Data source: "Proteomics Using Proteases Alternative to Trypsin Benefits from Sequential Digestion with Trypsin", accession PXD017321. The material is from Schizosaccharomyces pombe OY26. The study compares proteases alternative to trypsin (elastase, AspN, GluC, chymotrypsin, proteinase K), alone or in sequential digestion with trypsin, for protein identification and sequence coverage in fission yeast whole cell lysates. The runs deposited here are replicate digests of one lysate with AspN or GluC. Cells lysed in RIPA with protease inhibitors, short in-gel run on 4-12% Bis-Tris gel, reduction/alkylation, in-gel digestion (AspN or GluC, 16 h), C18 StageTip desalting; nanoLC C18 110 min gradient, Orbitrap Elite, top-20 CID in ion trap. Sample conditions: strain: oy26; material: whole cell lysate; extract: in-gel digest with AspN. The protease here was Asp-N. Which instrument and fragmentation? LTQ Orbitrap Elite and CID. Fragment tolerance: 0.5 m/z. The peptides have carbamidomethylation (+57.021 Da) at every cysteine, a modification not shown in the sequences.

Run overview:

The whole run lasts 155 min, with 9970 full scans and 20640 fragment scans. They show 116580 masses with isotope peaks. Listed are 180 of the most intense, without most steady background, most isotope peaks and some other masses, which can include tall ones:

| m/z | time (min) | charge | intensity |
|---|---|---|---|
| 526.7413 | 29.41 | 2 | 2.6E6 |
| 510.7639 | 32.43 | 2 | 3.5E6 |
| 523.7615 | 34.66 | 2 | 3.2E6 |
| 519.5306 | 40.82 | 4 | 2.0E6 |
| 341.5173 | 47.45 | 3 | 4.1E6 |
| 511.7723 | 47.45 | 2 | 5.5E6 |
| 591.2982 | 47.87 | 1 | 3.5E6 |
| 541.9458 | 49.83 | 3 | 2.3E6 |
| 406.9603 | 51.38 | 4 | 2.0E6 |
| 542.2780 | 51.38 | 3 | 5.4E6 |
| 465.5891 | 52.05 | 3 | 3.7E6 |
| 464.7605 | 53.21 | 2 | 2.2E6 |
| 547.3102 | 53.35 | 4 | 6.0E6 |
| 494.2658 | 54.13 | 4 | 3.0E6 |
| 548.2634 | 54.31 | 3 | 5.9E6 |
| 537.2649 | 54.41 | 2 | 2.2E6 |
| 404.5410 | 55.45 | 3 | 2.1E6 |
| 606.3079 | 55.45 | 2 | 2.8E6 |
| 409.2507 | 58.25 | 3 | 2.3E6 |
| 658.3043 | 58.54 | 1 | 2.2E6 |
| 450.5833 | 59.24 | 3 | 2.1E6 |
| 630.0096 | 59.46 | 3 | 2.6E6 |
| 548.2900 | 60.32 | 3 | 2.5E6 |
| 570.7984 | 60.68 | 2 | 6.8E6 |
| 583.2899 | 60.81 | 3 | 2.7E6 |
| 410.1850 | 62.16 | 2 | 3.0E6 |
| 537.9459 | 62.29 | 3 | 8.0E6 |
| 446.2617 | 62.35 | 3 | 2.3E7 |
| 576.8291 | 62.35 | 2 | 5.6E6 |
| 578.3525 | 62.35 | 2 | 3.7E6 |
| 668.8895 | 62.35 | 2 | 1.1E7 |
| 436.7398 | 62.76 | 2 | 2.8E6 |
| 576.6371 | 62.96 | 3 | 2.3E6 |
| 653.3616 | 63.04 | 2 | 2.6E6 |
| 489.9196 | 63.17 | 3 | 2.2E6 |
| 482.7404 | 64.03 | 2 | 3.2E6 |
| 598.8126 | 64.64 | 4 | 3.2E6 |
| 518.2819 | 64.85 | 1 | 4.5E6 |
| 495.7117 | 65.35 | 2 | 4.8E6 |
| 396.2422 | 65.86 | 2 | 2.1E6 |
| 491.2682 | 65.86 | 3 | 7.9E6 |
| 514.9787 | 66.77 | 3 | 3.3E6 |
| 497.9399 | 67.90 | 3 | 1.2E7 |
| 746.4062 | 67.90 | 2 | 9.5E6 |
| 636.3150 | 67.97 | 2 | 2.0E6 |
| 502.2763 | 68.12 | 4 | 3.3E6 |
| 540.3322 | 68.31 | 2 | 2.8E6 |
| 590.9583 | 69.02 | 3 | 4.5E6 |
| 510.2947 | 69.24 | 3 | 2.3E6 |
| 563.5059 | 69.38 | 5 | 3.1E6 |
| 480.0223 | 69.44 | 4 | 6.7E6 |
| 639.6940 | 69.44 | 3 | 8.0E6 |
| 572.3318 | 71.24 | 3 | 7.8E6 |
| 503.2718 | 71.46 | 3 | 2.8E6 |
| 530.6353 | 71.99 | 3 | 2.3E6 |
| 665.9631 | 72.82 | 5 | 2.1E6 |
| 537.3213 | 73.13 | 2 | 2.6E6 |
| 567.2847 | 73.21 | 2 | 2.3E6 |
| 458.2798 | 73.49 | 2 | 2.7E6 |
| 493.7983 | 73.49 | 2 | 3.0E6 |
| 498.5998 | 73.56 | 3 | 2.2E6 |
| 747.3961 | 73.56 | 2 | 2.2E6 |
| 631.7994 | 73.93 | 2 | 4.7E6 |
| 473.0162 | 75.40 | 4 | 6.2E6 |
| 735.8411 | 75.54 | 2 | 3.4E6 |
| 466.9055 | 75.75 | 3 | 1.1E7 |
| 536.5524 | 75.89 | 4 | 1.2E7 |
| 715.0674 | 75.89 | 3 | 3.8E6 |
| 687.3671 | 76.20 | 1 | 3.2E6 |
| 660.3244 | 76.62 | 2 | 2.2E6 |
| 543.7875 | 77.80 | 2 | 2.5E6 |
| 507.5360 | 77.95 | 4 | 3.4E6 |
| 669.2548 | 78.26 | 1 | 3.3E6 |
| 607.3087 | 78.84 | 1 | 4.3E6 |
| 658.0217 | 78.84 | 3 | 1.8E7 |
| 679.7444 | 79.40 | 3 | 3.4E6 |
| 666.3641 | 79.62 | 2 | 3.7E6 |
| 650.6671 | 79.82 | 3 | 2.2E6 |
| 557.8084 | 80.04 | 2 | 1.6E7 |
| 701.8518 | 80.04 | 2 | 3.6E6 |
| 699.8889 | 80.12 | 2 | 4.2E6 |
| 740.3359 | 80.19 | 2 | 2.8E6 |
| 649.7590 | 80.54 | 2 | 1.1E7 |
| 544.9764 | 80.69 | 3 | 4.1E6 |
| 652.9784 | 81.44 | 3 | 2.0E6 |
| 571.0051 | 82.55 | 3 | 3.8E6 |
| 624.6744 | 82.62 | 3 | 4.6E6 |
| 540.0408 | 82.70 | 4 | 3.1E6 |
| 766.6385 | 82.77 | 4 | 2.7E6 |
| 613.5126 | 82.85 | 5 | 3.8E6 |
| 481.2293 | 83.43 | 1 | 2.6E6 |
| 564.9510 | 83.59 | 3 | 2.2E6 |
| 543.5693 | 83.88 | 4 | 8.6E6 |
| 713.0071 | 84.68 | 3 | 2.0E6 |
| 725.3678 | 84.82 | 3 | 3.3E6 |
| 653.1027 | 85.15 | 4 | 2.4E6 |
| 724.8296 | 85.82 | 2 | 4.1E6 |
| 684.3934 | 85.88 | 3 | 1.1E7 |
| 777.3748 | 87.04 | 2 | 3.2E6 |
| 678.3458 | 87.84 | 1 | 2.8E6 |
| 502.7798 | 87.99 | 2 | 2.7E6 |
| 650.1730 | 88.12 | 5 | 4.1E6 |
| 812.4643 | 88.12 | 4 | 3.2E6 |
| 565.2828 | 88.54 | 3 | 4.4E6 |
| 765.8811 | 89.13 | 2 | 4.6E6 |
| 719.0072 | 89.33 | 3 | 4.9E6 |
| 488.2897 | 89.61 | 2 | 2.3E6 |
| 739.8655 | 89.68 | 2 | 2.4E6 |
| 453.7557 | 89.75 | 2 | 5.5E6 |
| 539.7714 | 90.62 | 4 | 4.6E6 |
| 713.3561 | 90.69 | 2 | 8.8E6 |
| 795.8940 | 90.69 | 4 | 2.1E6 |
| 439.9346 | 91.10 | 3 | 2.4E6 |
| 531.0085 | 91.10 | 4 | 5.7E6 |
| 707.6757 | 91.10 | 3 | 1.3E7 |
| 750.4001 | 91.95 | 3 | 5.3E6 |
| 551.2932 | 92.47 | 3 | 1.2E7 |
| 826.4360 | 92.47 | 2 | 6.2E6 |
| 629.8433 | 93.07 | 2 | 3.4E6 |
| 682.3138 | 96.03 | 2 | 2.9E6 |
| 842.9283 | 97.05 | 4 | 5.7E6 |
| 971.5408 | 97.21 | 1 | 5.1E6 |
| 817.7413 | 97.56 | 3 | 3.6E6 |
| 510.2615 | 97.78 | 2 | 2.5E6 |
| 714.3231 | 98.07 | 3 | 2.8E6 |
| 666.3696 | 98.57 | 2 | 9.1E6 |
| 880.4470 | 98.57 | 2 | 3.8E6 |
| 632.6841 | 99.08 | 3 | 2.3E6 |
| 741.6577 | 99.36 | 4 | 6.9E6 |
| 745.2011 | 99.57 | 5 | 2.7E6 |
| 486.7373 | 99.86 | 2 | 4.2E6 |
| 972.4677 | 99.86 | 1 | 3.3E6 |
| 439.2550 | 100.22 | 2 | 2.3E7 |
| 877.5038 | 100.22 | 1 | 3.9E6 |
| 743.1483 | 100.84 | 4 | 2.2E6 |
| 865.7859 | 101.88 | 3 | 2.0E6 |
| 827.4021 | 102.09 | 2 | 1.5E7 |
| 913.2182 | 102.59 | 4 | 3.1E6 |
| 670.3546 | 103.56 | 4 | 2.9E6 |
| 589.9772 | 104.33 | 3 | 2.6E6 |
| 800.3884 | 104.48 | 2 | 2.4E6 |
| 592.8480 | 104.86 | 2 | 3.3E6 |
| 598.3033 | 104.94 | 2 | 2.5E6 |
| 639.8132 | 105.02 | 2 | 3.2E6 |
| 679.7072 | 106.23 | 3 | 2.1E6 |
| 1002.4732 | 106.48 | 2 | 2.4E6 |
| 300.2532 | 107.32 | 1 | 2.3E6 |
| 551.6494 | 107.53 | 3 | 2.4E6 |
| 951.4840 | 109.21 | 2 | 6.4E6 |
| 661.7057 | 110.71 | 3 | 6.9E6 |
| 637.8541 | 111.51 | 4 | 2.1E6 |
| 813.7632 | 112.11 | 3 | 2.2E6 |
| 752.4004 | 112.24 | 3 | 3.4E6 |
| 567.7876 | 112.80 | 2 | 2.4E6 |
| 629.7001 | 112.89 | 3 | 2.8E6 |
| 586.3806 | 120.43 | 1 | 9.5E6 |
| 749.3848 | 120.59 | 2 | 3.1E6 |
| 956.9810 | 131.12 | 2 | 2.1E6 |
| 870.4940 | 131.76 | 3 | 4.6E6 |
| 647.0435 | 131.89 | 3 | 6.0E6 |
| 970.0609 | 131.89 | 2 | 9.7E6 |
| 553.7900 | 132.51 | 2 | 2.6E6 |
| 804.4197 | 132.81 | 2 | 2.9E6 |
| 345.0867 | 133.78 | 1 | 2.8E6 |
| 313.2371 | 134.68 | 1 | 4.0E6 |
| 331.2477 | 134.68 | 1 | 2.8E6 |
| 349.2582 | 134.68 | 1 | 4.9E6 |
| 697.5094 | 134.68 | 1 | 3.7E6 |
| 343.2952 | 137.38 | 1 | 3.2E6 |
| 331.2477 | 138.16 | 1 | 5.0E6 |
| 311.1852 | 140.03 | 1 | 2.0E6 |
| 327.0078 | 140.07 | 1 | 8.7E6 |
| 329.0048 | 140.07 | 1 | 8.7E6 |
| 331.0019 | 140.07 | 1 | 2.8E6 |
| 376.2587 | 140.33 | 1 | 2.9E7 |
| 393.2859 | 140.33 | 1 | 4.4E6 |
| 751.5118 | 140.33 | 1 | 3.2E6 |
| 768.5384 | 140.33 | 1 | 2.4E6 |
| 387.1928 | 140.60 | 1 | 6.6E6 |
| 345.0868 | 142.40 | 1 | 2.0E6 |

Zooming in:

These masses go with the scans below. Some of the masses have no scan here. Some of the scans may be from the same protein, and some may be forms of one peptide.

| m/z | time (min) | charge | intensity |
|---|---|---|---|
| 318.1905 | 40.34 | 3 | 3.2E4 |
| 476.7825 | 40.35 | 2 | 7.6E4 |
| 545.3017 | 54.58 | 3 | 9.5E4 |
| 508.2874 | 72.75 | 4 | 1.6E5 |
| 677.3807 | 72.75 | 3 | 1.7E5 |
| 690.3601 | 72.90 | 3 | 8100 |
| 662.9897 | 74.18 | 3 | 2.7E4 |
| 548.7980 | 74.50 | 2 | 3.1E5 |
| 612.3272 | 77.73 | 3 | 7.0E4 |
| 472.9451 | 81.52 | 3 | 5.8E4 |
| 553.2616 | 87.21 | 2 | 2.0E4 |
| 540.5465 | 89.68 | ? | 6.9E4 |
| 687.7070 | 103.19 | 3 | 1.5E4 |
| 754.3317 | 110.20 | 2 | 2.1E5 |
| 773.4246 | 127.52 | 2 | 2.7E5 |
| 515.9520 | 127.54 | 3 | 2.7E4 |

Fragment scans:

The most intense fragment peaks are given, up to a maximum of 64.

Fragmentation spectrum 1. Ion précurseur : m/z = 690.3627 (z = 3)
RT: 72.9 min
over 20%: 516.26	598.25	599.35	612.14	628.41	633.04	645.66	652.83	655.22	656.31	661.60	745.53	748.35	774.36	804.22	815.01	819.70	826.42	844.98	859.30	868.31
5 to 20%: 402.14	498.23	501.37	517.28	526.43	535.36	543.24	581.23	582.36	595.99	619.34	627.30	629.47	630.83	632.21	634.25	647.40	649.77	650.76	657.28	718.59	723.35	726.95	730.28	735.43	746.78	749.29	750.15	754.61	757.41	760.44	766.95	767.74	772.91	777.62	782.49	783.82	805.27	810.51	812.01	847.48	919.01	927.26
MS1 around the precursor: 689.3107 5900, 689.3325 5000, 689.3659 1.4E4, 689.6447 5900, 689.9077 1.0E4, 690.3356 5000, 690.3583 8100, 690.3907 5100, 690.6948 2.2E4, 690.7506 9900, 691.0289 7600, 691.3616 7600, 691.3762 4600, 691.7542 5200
Interpretation: DTFVRPTYAGNVNVTVSTK
How sure: high, 95%
Runners-up: none in contention
Protein: Probable electron transfer flavoprotein subunit alpha, mitochondrial (SPAC27D7.06, P78790)
Fragment annotation:
y5 535.36
y7 +NV 748.35
y8 +V 847.48
y15++ 804.22
y17++ +FV 927.26
b5 619.34
b9++ 526.43
b12++ +GNV 661.60
b13++ +N 718.59
b16++ +VTV 868.31
y7 isotope 749.29

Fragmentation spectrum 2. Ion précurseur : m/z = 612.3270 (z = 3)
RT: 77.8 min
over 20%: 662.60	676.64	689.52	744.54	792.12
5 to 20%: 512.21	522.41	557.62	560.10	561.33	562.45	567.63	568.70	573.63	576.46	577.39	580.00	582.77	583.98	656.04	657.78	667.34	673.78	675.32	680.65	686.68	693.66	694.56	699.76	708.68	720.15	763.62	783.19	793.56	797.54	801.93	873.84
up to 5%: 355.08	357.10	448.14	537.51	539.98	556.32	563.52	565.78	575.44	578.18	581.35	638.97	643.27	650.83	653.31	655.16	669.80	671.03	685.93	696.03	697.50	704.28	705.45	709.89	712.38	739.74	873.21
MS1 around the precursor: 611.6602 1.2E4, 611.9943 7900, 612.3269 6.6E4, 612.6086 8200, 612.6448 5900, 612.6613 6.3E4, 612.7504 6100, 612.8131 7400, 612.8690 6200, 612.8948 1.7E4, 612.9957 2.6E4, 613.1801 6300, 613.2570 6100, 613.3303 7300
Interpretation: DKLGAAIGATRVAVDSGYA
How sure: very high, 99%
Runners-up: none in contention
Protein: Probable electron transfer flavoprotein subunit alpha, mitochondrial (SPAC27D7.06, P78790)
Fragment annotation:
y5 512.21
b6 556.32
b9 +IGA 797.54
b14++ 662.60
b15++ +D 720.15
b16++ +S 763.62
b17++ +G 792.12
b18++ +Y 873.84
b18+++ 582.77
b17-H2O++ 783.19

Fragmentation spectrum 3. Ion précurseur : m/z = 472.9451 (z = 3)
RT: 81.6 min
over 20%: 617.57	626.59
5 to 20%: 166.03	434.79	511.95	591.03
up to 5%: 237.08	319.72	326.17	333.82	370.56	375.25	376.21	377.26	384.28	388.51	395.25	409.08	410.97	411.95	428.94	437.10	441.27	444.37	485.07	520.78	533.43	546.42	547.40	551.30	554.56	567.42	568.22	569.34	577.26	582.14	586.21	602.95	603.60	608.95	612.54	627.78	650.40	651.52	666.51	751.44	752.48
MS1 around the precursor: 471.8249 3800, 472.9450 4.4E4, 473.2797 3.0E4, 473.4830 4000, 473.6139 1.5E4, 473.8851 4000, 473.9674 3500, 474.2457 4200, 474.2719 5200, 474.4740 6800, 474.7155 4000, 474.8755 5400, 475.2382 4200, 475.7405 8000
Interpretation: DPIKIVTVRASAF
How sure: very high, 99%
Runners-up: none in contention
Protein: Probable electron transfer flavoprotein subunit alpha, mitochondrial (SPAC27D7.06, P78790)
Fragment annotation:
y1 +F 166.03
y2 +A 237.08
y5 +RAS 551.30
y6 +V 650.40
y7 +T 751.44
y7++ 376.21
y10++ +KIV 546.42
y11++ +I 602.95
b3 +DPI 326.17
b5 +KI 567.42
b9++ 511.95
b10++ +A 547.40
b11++ +S 591.03
b12++ +A 626.59
b7-H2O++ 375.25
b12-H2O++ 617.57
y6 isotope 651.52
y7 isotope 752.48

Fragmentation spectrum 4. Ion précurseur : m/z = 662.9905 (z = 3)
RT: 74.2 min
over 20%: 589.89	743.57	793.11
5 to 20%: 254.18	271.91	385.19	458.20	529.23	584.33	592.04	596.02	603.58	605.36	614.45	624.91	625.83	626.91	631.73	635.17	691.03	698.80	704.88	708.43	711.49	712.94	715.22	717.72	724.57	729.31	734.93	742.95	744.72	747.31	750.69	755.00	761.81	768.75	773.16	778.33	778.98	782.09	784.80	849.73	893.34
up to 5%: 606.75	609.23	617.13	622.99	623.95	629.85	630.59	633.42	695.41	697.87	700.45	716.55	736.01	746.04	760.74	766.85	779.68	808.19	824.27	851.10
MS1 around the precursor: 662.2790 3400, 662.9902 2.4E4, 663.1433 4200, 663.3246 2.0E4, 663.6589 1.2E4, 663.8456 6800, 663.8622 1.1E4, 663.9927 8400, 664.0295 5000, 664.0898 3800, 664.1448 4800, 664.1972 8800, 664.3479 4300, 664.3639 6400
Interpretation: DSSIVGVM[Oxidation]IESHINEGRQ
How sure: high, 90%
Runners-up: none in contention
Protein: Phospho-2-dehydro-3-deoxyheptonate aldolase, tyrosine-inhibited (aro4, Q9UT09)
Fragment annotation:
y12++ 715.22
y13++ +G 743.57
y14++ +V 793.11
y14+++ 529.23
y15++ +I 849.73
y16++ +S 893.34
b4-H2O 385.19

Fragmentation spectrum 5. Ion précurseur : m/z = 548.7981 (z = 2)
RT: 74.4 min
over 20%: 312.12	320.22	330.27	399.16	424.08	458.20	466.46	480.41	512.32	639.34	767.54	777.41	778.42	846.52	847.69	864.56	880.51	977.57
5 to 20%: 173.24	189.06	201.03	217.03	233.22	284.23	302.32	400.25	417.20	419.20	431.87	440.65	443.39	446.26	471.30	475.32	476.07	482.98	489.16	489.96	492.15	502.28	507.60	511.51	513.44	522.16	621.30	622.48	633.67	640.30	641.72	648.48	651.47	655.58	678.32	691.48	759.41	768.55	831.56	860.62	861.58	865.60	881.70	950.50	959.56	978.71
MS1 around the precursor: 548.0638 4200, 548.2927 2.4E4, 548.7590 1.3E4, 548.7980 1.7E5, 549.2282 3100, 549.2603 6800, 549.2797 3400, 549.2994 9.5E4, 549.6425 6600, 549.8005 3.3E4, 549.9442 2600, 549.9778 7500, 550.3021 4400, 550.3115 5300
Interpretation: DTLKYGVSIT
How sure: very high, 99%
Runners-up: none in contention
Protein: Phospho-2-dehydro-3-deoxyheptonate aldolase, tyrosine-inhibited (aro4, Q9UT09)
Fragment annotation:
y2 +IT 233.22
y3 +S 320.22
y4 +V 419.20
y6 +YG 639.34
y7 +K 767.54
y8 +L 880.51
b2 +DT 217.03
b3 +L 330.27
b4 +K 458.20
b5 +Y 621.30
b6 +G 678.32
b7 +V 777.41
b8 +S 864.56
b9 +I 977.57
y8-H2O++ 431.87
b3-H2O 312.12
b7-H2O 759.41
b8-H2O 846.52
b9-H2O 959.56
a2 189.06
b5 isotope 622.48
y6 isotope 640.30
y7 isotope 768.55
b7 isotope 778.42
b8-H2O isotope 847.69
b8 isotope 865.60
y8 isotope 881.70
b9 isotope 978.71

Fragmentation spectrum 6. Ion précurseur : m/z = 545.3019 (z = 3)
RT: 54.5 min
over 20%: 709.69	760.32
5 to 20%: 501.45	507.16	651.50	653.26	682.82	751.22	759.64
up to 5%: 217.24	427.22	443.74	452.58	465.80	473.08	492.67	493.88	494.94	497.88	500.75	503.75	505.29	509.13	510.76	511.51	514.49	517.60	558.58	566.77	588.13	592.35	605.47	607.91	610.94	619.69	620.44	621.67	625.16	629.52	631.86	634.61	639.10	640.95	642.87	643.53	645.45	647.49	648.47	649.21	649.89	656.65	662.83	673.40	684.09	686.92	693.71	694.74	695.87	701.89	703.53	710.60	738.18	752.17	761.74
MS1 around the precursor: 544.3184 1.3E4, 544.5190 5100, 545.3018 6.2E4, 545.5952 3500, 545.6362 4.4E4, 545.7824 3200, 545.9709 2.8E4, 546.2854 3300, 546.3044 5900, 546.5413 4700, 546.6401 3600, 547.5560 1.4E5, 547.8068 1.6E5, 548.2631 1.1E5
Interpretation: DQFKKIIDERIQT
How sure: high, 85%
Runners-up: none in contention
Protein: UPF0538 protein C2C4.04c (SPAC2C4.04c, O14037)
Fragment annotation:
y12+++ 507.16
b5 647.49
y11-H2O++ 686.92
y12-H2O++ 751.22
y12++ or b6 760.32

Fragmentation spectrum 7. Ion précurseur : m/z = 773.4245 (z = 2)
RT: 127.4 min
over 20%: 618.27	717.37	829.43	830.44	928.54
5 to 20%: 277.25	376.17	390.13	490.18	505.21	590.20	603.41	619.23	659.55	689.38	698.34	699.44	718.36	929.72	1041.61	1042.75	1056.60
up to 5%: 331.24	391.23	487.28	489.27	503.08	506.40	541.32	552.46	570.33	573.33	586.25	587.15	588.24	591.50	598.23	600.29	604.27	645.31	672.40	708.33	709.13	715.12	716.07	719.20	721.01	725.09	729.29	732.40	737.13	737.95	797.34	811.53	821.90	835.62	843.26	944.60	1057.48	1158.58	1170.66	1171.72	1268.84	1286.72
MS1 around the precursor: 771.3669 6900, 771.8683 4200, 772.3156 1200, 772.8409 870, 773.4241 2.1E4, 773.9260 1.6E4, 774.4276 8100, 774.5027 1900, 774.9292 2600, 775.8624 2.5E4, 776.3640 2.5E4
Interpretation: DLFEIVPELTEKL
How sure: very high, 99%
Runners-up: none in contention
Protein: Probable electron transfer flavoprotein subunit alpha, mitochondrial (SPAC27D7.06, P78790)
Fragment annotation:
y4 490.18
y5 +L 603.41
y6 +E 732.40
y7 +P 829.43
y8 +V 928.54
y9 +I 1041.61
y10 +E 1170.66
y11++ +F 659.55
b3 +DLF 376.17
b4 +E 505.21
b5 +I 618.27
b6 +V 717.37
b9 +PEL 1056.60
b11 +TE 1286.72
b4-H2O 487.28
b5-H2O 600.29
a6 689.38
b4 isotope 506.40
y5 isotope 604.27
b5 isotope 619.23
b6 isotope 718.36
y7 isotope 830.44
y8 isotope 929.72
y9 isotope 1042.75
b9 isotope 1057.48

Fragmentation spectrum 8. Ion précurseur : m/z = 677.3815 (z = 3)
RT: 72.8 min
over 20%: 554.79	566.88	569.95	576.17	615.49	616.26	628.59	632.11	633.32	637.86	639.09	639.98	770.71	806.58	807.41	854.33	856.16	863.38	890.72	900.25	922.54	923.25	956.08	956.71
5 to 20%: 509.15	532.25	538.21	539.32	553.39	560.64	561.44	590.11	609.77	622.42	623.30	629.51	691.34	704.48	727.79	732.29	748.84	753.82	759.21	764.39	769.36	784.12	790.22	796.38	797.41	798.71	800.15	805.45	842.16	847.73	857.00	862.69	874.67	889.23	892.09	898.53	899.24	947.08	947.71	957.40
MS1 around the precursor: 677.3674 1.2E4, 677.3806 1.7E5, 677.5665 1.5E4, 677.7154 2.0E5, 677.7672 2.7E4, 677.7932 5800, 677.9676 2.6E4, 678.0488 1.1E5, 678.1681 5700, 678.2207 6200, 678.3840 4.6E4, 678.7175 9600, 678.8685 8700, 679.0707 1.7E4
Interpretation: DAPIRPGVKDTLKYGVSIT
How sure: very high, 99%
Runners-up: none in contention
Protein: Phospho-2-dehydro-3-deoxyheptonate aldolase, tyrosine-inhibited (aro4, Q9UT09)
Fragment annotation:
y17++ 922.54
y17+++ 615.49
b5 553.39
b11++ 576.17
b16++ 856.16
b18++ +SI 956.08
b15++ or b8 806.58

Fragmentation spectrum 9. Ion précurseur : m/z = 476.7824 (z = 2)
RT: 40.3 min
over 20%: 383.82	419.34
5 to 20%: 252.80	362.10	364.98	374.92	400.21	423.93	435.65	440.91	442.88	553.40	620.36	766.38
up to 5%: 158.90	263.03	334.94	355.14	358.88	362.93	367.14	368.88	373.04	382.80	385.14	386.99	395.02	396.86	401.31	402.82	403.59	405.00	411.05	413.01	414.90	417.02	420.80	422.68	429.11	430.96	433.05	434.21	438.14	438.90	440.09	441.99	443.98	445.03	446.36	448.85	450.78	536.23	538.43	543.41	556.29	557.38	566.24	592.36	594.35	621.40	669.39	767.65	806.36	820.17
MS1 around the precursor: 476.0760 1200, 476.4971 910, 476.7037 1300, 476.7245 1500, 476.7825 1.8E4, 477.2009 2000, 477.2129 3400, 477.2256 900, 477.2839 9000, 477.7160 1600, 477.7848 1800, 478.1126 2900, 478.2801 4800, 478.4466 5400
Interpretation: DAPIRPGVK
How sure: very high, 99%
Runners-up: none in contention
Protein: Phospho-2-dehydro-3-deoxyheptonate aldolase, tyrosine-inhibited (aro4, Q9UT09)
Fragment annotation:
y4 400.21
y5 +R 556.29
y6 +I 669.39
y7 +P 766.38
y7++ 383.82
y8++ +A 419.34
b5 553.40
b8 +PGV 806.36
b5-NH3 536.23

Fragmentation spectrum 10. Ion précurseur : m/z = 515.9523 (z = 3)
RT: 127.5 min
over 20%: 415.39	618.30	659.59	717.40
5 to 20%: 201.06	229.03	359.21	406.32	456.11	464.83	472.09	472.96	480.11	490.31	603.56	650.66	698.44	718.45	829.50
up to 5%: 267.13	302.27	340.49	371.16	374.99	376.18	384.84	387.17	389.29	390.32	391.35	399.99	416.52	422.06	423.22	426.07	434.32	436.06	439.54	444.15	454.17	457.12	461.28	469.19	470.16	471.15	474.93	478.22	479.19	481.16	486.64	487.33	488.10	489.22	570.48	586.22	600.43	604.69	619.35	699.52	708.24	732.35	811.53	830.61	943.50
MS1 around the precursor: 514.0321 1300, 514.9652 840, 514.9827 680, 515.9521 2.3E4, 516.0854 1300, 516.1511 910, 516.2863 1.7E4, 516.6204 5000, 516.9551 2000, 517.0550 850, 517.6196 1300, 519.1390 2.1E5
Same neutral mass as scan 7, at another charge and at about the same time. Recurring here: scan 7's b3, b5, b6, y4, y6, y7 and y11++.
Interpretation: DLFEIVPELTEKL
How sure: very high, 99%
Runners-up: none in contention
Protein: Probable electron transfer flavoprotein subunit alpha, mitochondrial (SPAC27D7.06, P78790)
Fragment annotation:
y3 +EKL 389.29
y4 +T 490.31
y6 +EL 732.35
y7 +P 829.50
y7++ 415.39
y8++ +V 464.83
y11++ +FEI 659.59
b3 +DLF 376.18
b5 +EI 618.30
b6 +V 717.40
b8 +PE 943.50
y7-H2O++ 406.32
y11-H2O++ 650.66
a2 201.06
b5 isotope 619.35
b6 isotope 718.45
y7 isotope 830.61

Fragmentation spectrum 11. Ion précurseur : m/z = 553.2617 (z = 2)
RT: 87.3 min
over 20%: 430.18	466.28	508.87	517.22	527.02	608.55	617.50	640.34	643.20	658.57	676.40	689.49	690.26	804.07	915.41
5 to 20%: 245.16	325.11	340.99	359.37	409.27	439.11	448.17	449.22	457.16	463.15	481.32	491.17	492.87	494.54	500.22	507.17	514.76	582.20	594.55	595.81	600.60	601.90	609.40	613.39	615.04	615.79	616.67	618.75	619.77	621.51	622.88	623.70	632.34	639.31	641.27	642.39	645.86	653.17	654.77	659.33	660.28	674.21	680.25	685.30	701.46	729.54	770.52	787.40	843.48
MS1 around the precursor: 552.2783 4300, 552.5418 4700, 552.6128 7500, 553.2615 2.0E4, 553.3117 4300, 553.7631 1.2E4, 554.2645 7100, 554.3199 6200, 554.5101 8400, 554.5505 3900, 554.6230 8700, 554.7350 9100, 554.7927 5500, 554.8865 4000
Interpretation: DENAPIFQTA
How sure: very high, 99%
Runners-up: none in contention
Protein: Probable electron transfer flavoprotein subunit alpha, mitochondrial (SPAC27D7.06, P78790)
Fragment annotation:
y4 466.28
y6 +PI 676.40
b2 +DE 245.16
b4 +NA 430.18
b6 +PI 640.34
b7 +F 787.40
b8 +Q 915.41
y8-H2O 843.48
b6 isotope 641.27

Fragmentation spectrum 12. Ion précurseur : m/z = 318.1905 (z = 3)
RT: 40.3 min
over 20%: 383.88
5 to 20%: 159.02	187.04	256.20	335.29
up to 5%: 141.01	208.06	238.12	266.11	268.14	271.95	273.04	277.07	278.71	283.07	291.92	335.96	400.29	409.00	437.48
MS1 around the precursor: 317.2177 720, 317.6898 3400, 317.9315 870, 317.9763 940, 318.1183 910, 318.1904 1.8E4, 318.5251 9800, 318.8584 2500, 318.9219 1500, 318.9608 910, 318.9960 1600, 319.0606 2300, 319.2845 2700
Interpretation: DAPIRPGVK
How sure: very high, 99%
Runners-up: none in contention
Protein: Phospho-2-dehydro-3-deoxyheptonate aldolase, tyrosine-inhibited (aro4, Q9UT09)
Fragment annotation:
y5++ 278.71
y6++ +I 335.29
y7++ +P 383.88
b2 +DA 187.04
a2 159.02
a3 or y7+++ 256.20

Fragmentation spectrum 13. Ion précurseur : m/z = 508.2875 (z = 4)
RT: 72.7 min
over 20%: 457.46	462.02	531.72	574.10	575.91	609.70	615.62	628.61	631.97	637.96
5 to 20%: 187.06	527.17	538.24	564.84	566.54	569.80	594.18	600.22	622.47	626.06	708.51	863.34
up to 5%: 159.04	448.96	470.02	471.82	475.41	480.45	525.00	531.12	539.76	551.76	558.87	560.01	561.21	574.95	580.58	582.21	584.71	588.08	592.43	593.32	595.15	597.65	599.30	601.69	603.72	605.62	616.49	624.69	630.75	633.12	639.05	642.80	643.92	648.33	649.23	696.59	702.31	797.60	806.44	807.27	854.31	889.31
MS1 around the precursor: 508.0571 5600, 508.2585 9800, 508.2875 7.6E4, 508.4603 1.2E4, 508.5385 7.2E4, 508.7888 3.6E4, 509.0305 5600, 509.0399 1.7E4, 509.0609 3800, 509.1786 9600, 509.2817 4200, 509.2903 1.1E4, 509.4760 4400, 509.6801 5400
Interpretation: DAPIRPGVKDTLKYGVSIT
How sure: very high, 99%
Runners-up: none in contention
Protein: Phospho-2-dehydro-3-deoxyheptonate aldolase, tyrosine-inhibited (aro4, Q9UT09)
Fragment annotation:
y17+++ 615.62
b2 +DA 187.06
b11++ 575.91
b13++ +LK 696.59
b15+++ +YG 538.24
b17+++ +VS 600.22
b18+++ +I 637.96
y8-NH3 863.34
a2 159.04
y17-H2O+++ or y17-NH3+++ 609.70

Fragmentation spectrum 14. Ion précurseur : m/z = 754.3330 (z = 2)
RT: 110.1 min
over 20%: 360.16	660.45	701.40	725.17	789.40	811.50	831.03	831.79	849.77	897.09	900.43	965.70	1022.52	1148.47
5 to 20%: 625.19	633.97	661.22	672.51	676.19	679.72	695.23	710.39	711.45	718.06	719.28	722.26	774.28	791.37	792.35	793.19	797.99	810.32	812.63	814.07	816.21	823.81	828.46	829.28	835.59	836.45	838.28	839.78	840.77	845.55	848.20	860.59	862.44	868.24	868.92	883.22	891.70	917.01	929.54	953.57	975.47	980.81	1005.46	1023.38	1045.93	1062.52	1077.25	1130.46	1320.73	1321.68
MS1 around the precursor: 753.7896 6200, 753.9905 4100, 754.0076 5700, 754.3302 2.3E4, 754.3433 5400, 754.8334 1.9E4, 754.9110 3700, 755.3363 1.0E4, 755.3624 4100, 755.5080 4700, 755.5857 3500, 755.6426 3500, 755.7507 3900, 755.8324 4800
Interpretation: DACVSWEQTAPML
How sure: very high, 99%
Runners-up: none in contention
Protein: Phospho-2-dehydro-3-deoxyheptonate aldolase, tyrosine-inhibited (aro4, Q9UT09)
Fragment annotation:
y3 +PML 360.16
y6 +QTA 660.45
y7 +E 789.40
y8 +W 975.47
y9 +S 1062.52
y11 +CV 1321.68
b6 719.28
b7 +E 848.20
b10 +QTA 1148.47
b10-H2O 1130.46

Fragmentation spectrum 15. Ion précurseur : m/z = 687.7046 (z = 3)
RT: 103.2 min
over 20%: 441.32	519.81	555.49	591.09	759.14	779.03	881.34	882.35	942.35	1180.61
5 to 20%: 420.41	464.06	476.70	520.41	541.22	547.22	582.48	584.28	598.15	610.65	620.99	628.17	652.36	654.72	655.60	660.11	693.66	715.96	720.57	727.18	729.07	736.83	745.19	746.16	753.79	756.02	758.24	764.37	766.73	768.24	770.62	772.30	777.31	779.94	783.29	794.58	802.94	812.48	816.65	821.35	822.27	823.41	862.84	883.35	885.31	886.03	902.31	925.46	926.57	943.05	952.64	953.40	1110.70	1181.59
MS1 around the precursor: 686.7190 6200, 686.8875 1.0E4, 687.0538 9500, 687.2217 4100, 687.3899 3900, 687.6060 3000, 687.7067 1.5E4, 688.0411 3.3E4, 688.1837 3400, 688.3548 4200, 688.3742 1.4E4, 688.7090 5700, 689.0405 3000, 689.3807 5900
Interpretation: DLKIENVLLAAPNSYKLC
How sure: high, 90%
Runners-up: none in contention
Protein: Protein kinase domain-containing protein ppk38 (ppk38, Q9UU85)
Fragment annotation:
y3 +KLC 420.41
y7 881.34
y7++ 441.32
y8 +A 952.64
y8++ 476.70
b7 812.48
b8 +L 925.46
b9++ +L 519.81
b10++ +A 555.49
b11 +A 1180.61
b11++ 591.09
b15++ 821.35
b17++ +KL 942.35
y5-H2O 652.36
b7-H2O 794.58
y7 isotope 882.35
b11 isotope 1181.59

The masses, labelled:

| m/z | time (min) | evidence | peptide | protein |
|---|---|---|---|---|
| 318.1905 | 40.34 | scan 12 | DAPIRPGVK | aro4 |
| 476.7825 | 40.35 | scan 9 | DAPIRPGVK | aro4 |
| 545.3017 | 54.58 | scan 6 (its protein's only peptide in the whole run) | DQFKKIIDERIQT | SPAC2C4.04c (rests on one peptide) |
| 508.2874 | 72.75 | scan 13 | DAPIRPGVKDTLKYGVSIT | aro4 |
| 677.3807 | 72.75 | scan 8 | DAPIRPGVKDTLKYGVSIT | aro4 |
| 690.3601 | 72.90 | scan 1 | DTFVRPTYAGNVNVTVSTK | SPAC27D7.06 |
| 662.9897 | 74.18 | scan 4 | DSSIVGVM[Oxidation]IESHINEGRQ | aro4 |
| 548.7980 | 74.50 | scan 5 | DTLKYGVSIT | aro4 |
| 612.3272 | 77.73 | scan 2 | DKLGAAIGATRVAVDSGYA | SPAC27D7.06 |
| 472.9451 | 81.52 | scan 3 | DPIKIVTVRASAF | SPAC27D7.06 |
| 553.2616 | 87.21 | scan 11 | DENAPIFQTA | SPAC27D7.06 |
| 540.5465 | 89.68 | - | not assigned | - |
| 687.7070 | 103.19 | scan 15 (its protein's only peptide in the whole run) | DLKIENVLLAAPNSYKLC | ppk38 (rests on one peptide) |
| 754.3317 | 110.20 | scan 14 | DACVSWEQTAPML | aro4 |
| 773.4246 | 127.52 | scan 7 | DLFEIVPELTEKL | SPAC27D7.06 |
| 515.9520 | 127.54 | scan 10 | DLFEIVPELTEKL | SPAC27D7.06 |

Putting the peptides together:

- Scans 1, 2, 3, 7, 10 and 11: 5 peptides of Probable electron transfer flavoprotein subunit alpha, mitochondrial (SPAC27D7.06, P78790). These scans cover residues 151-182, 250-268, 313-322 and 329-341 of its 341 residues.
- Scans 4, 5, 8, 9, 12, 13 and 14: 5 peptides of Phospho-2-dehydro-3-deoxyheptonate aldolase, tyrosine-inhibited (aro4, Q9UT09). These scans cover residues 306-355 of its 372 residues.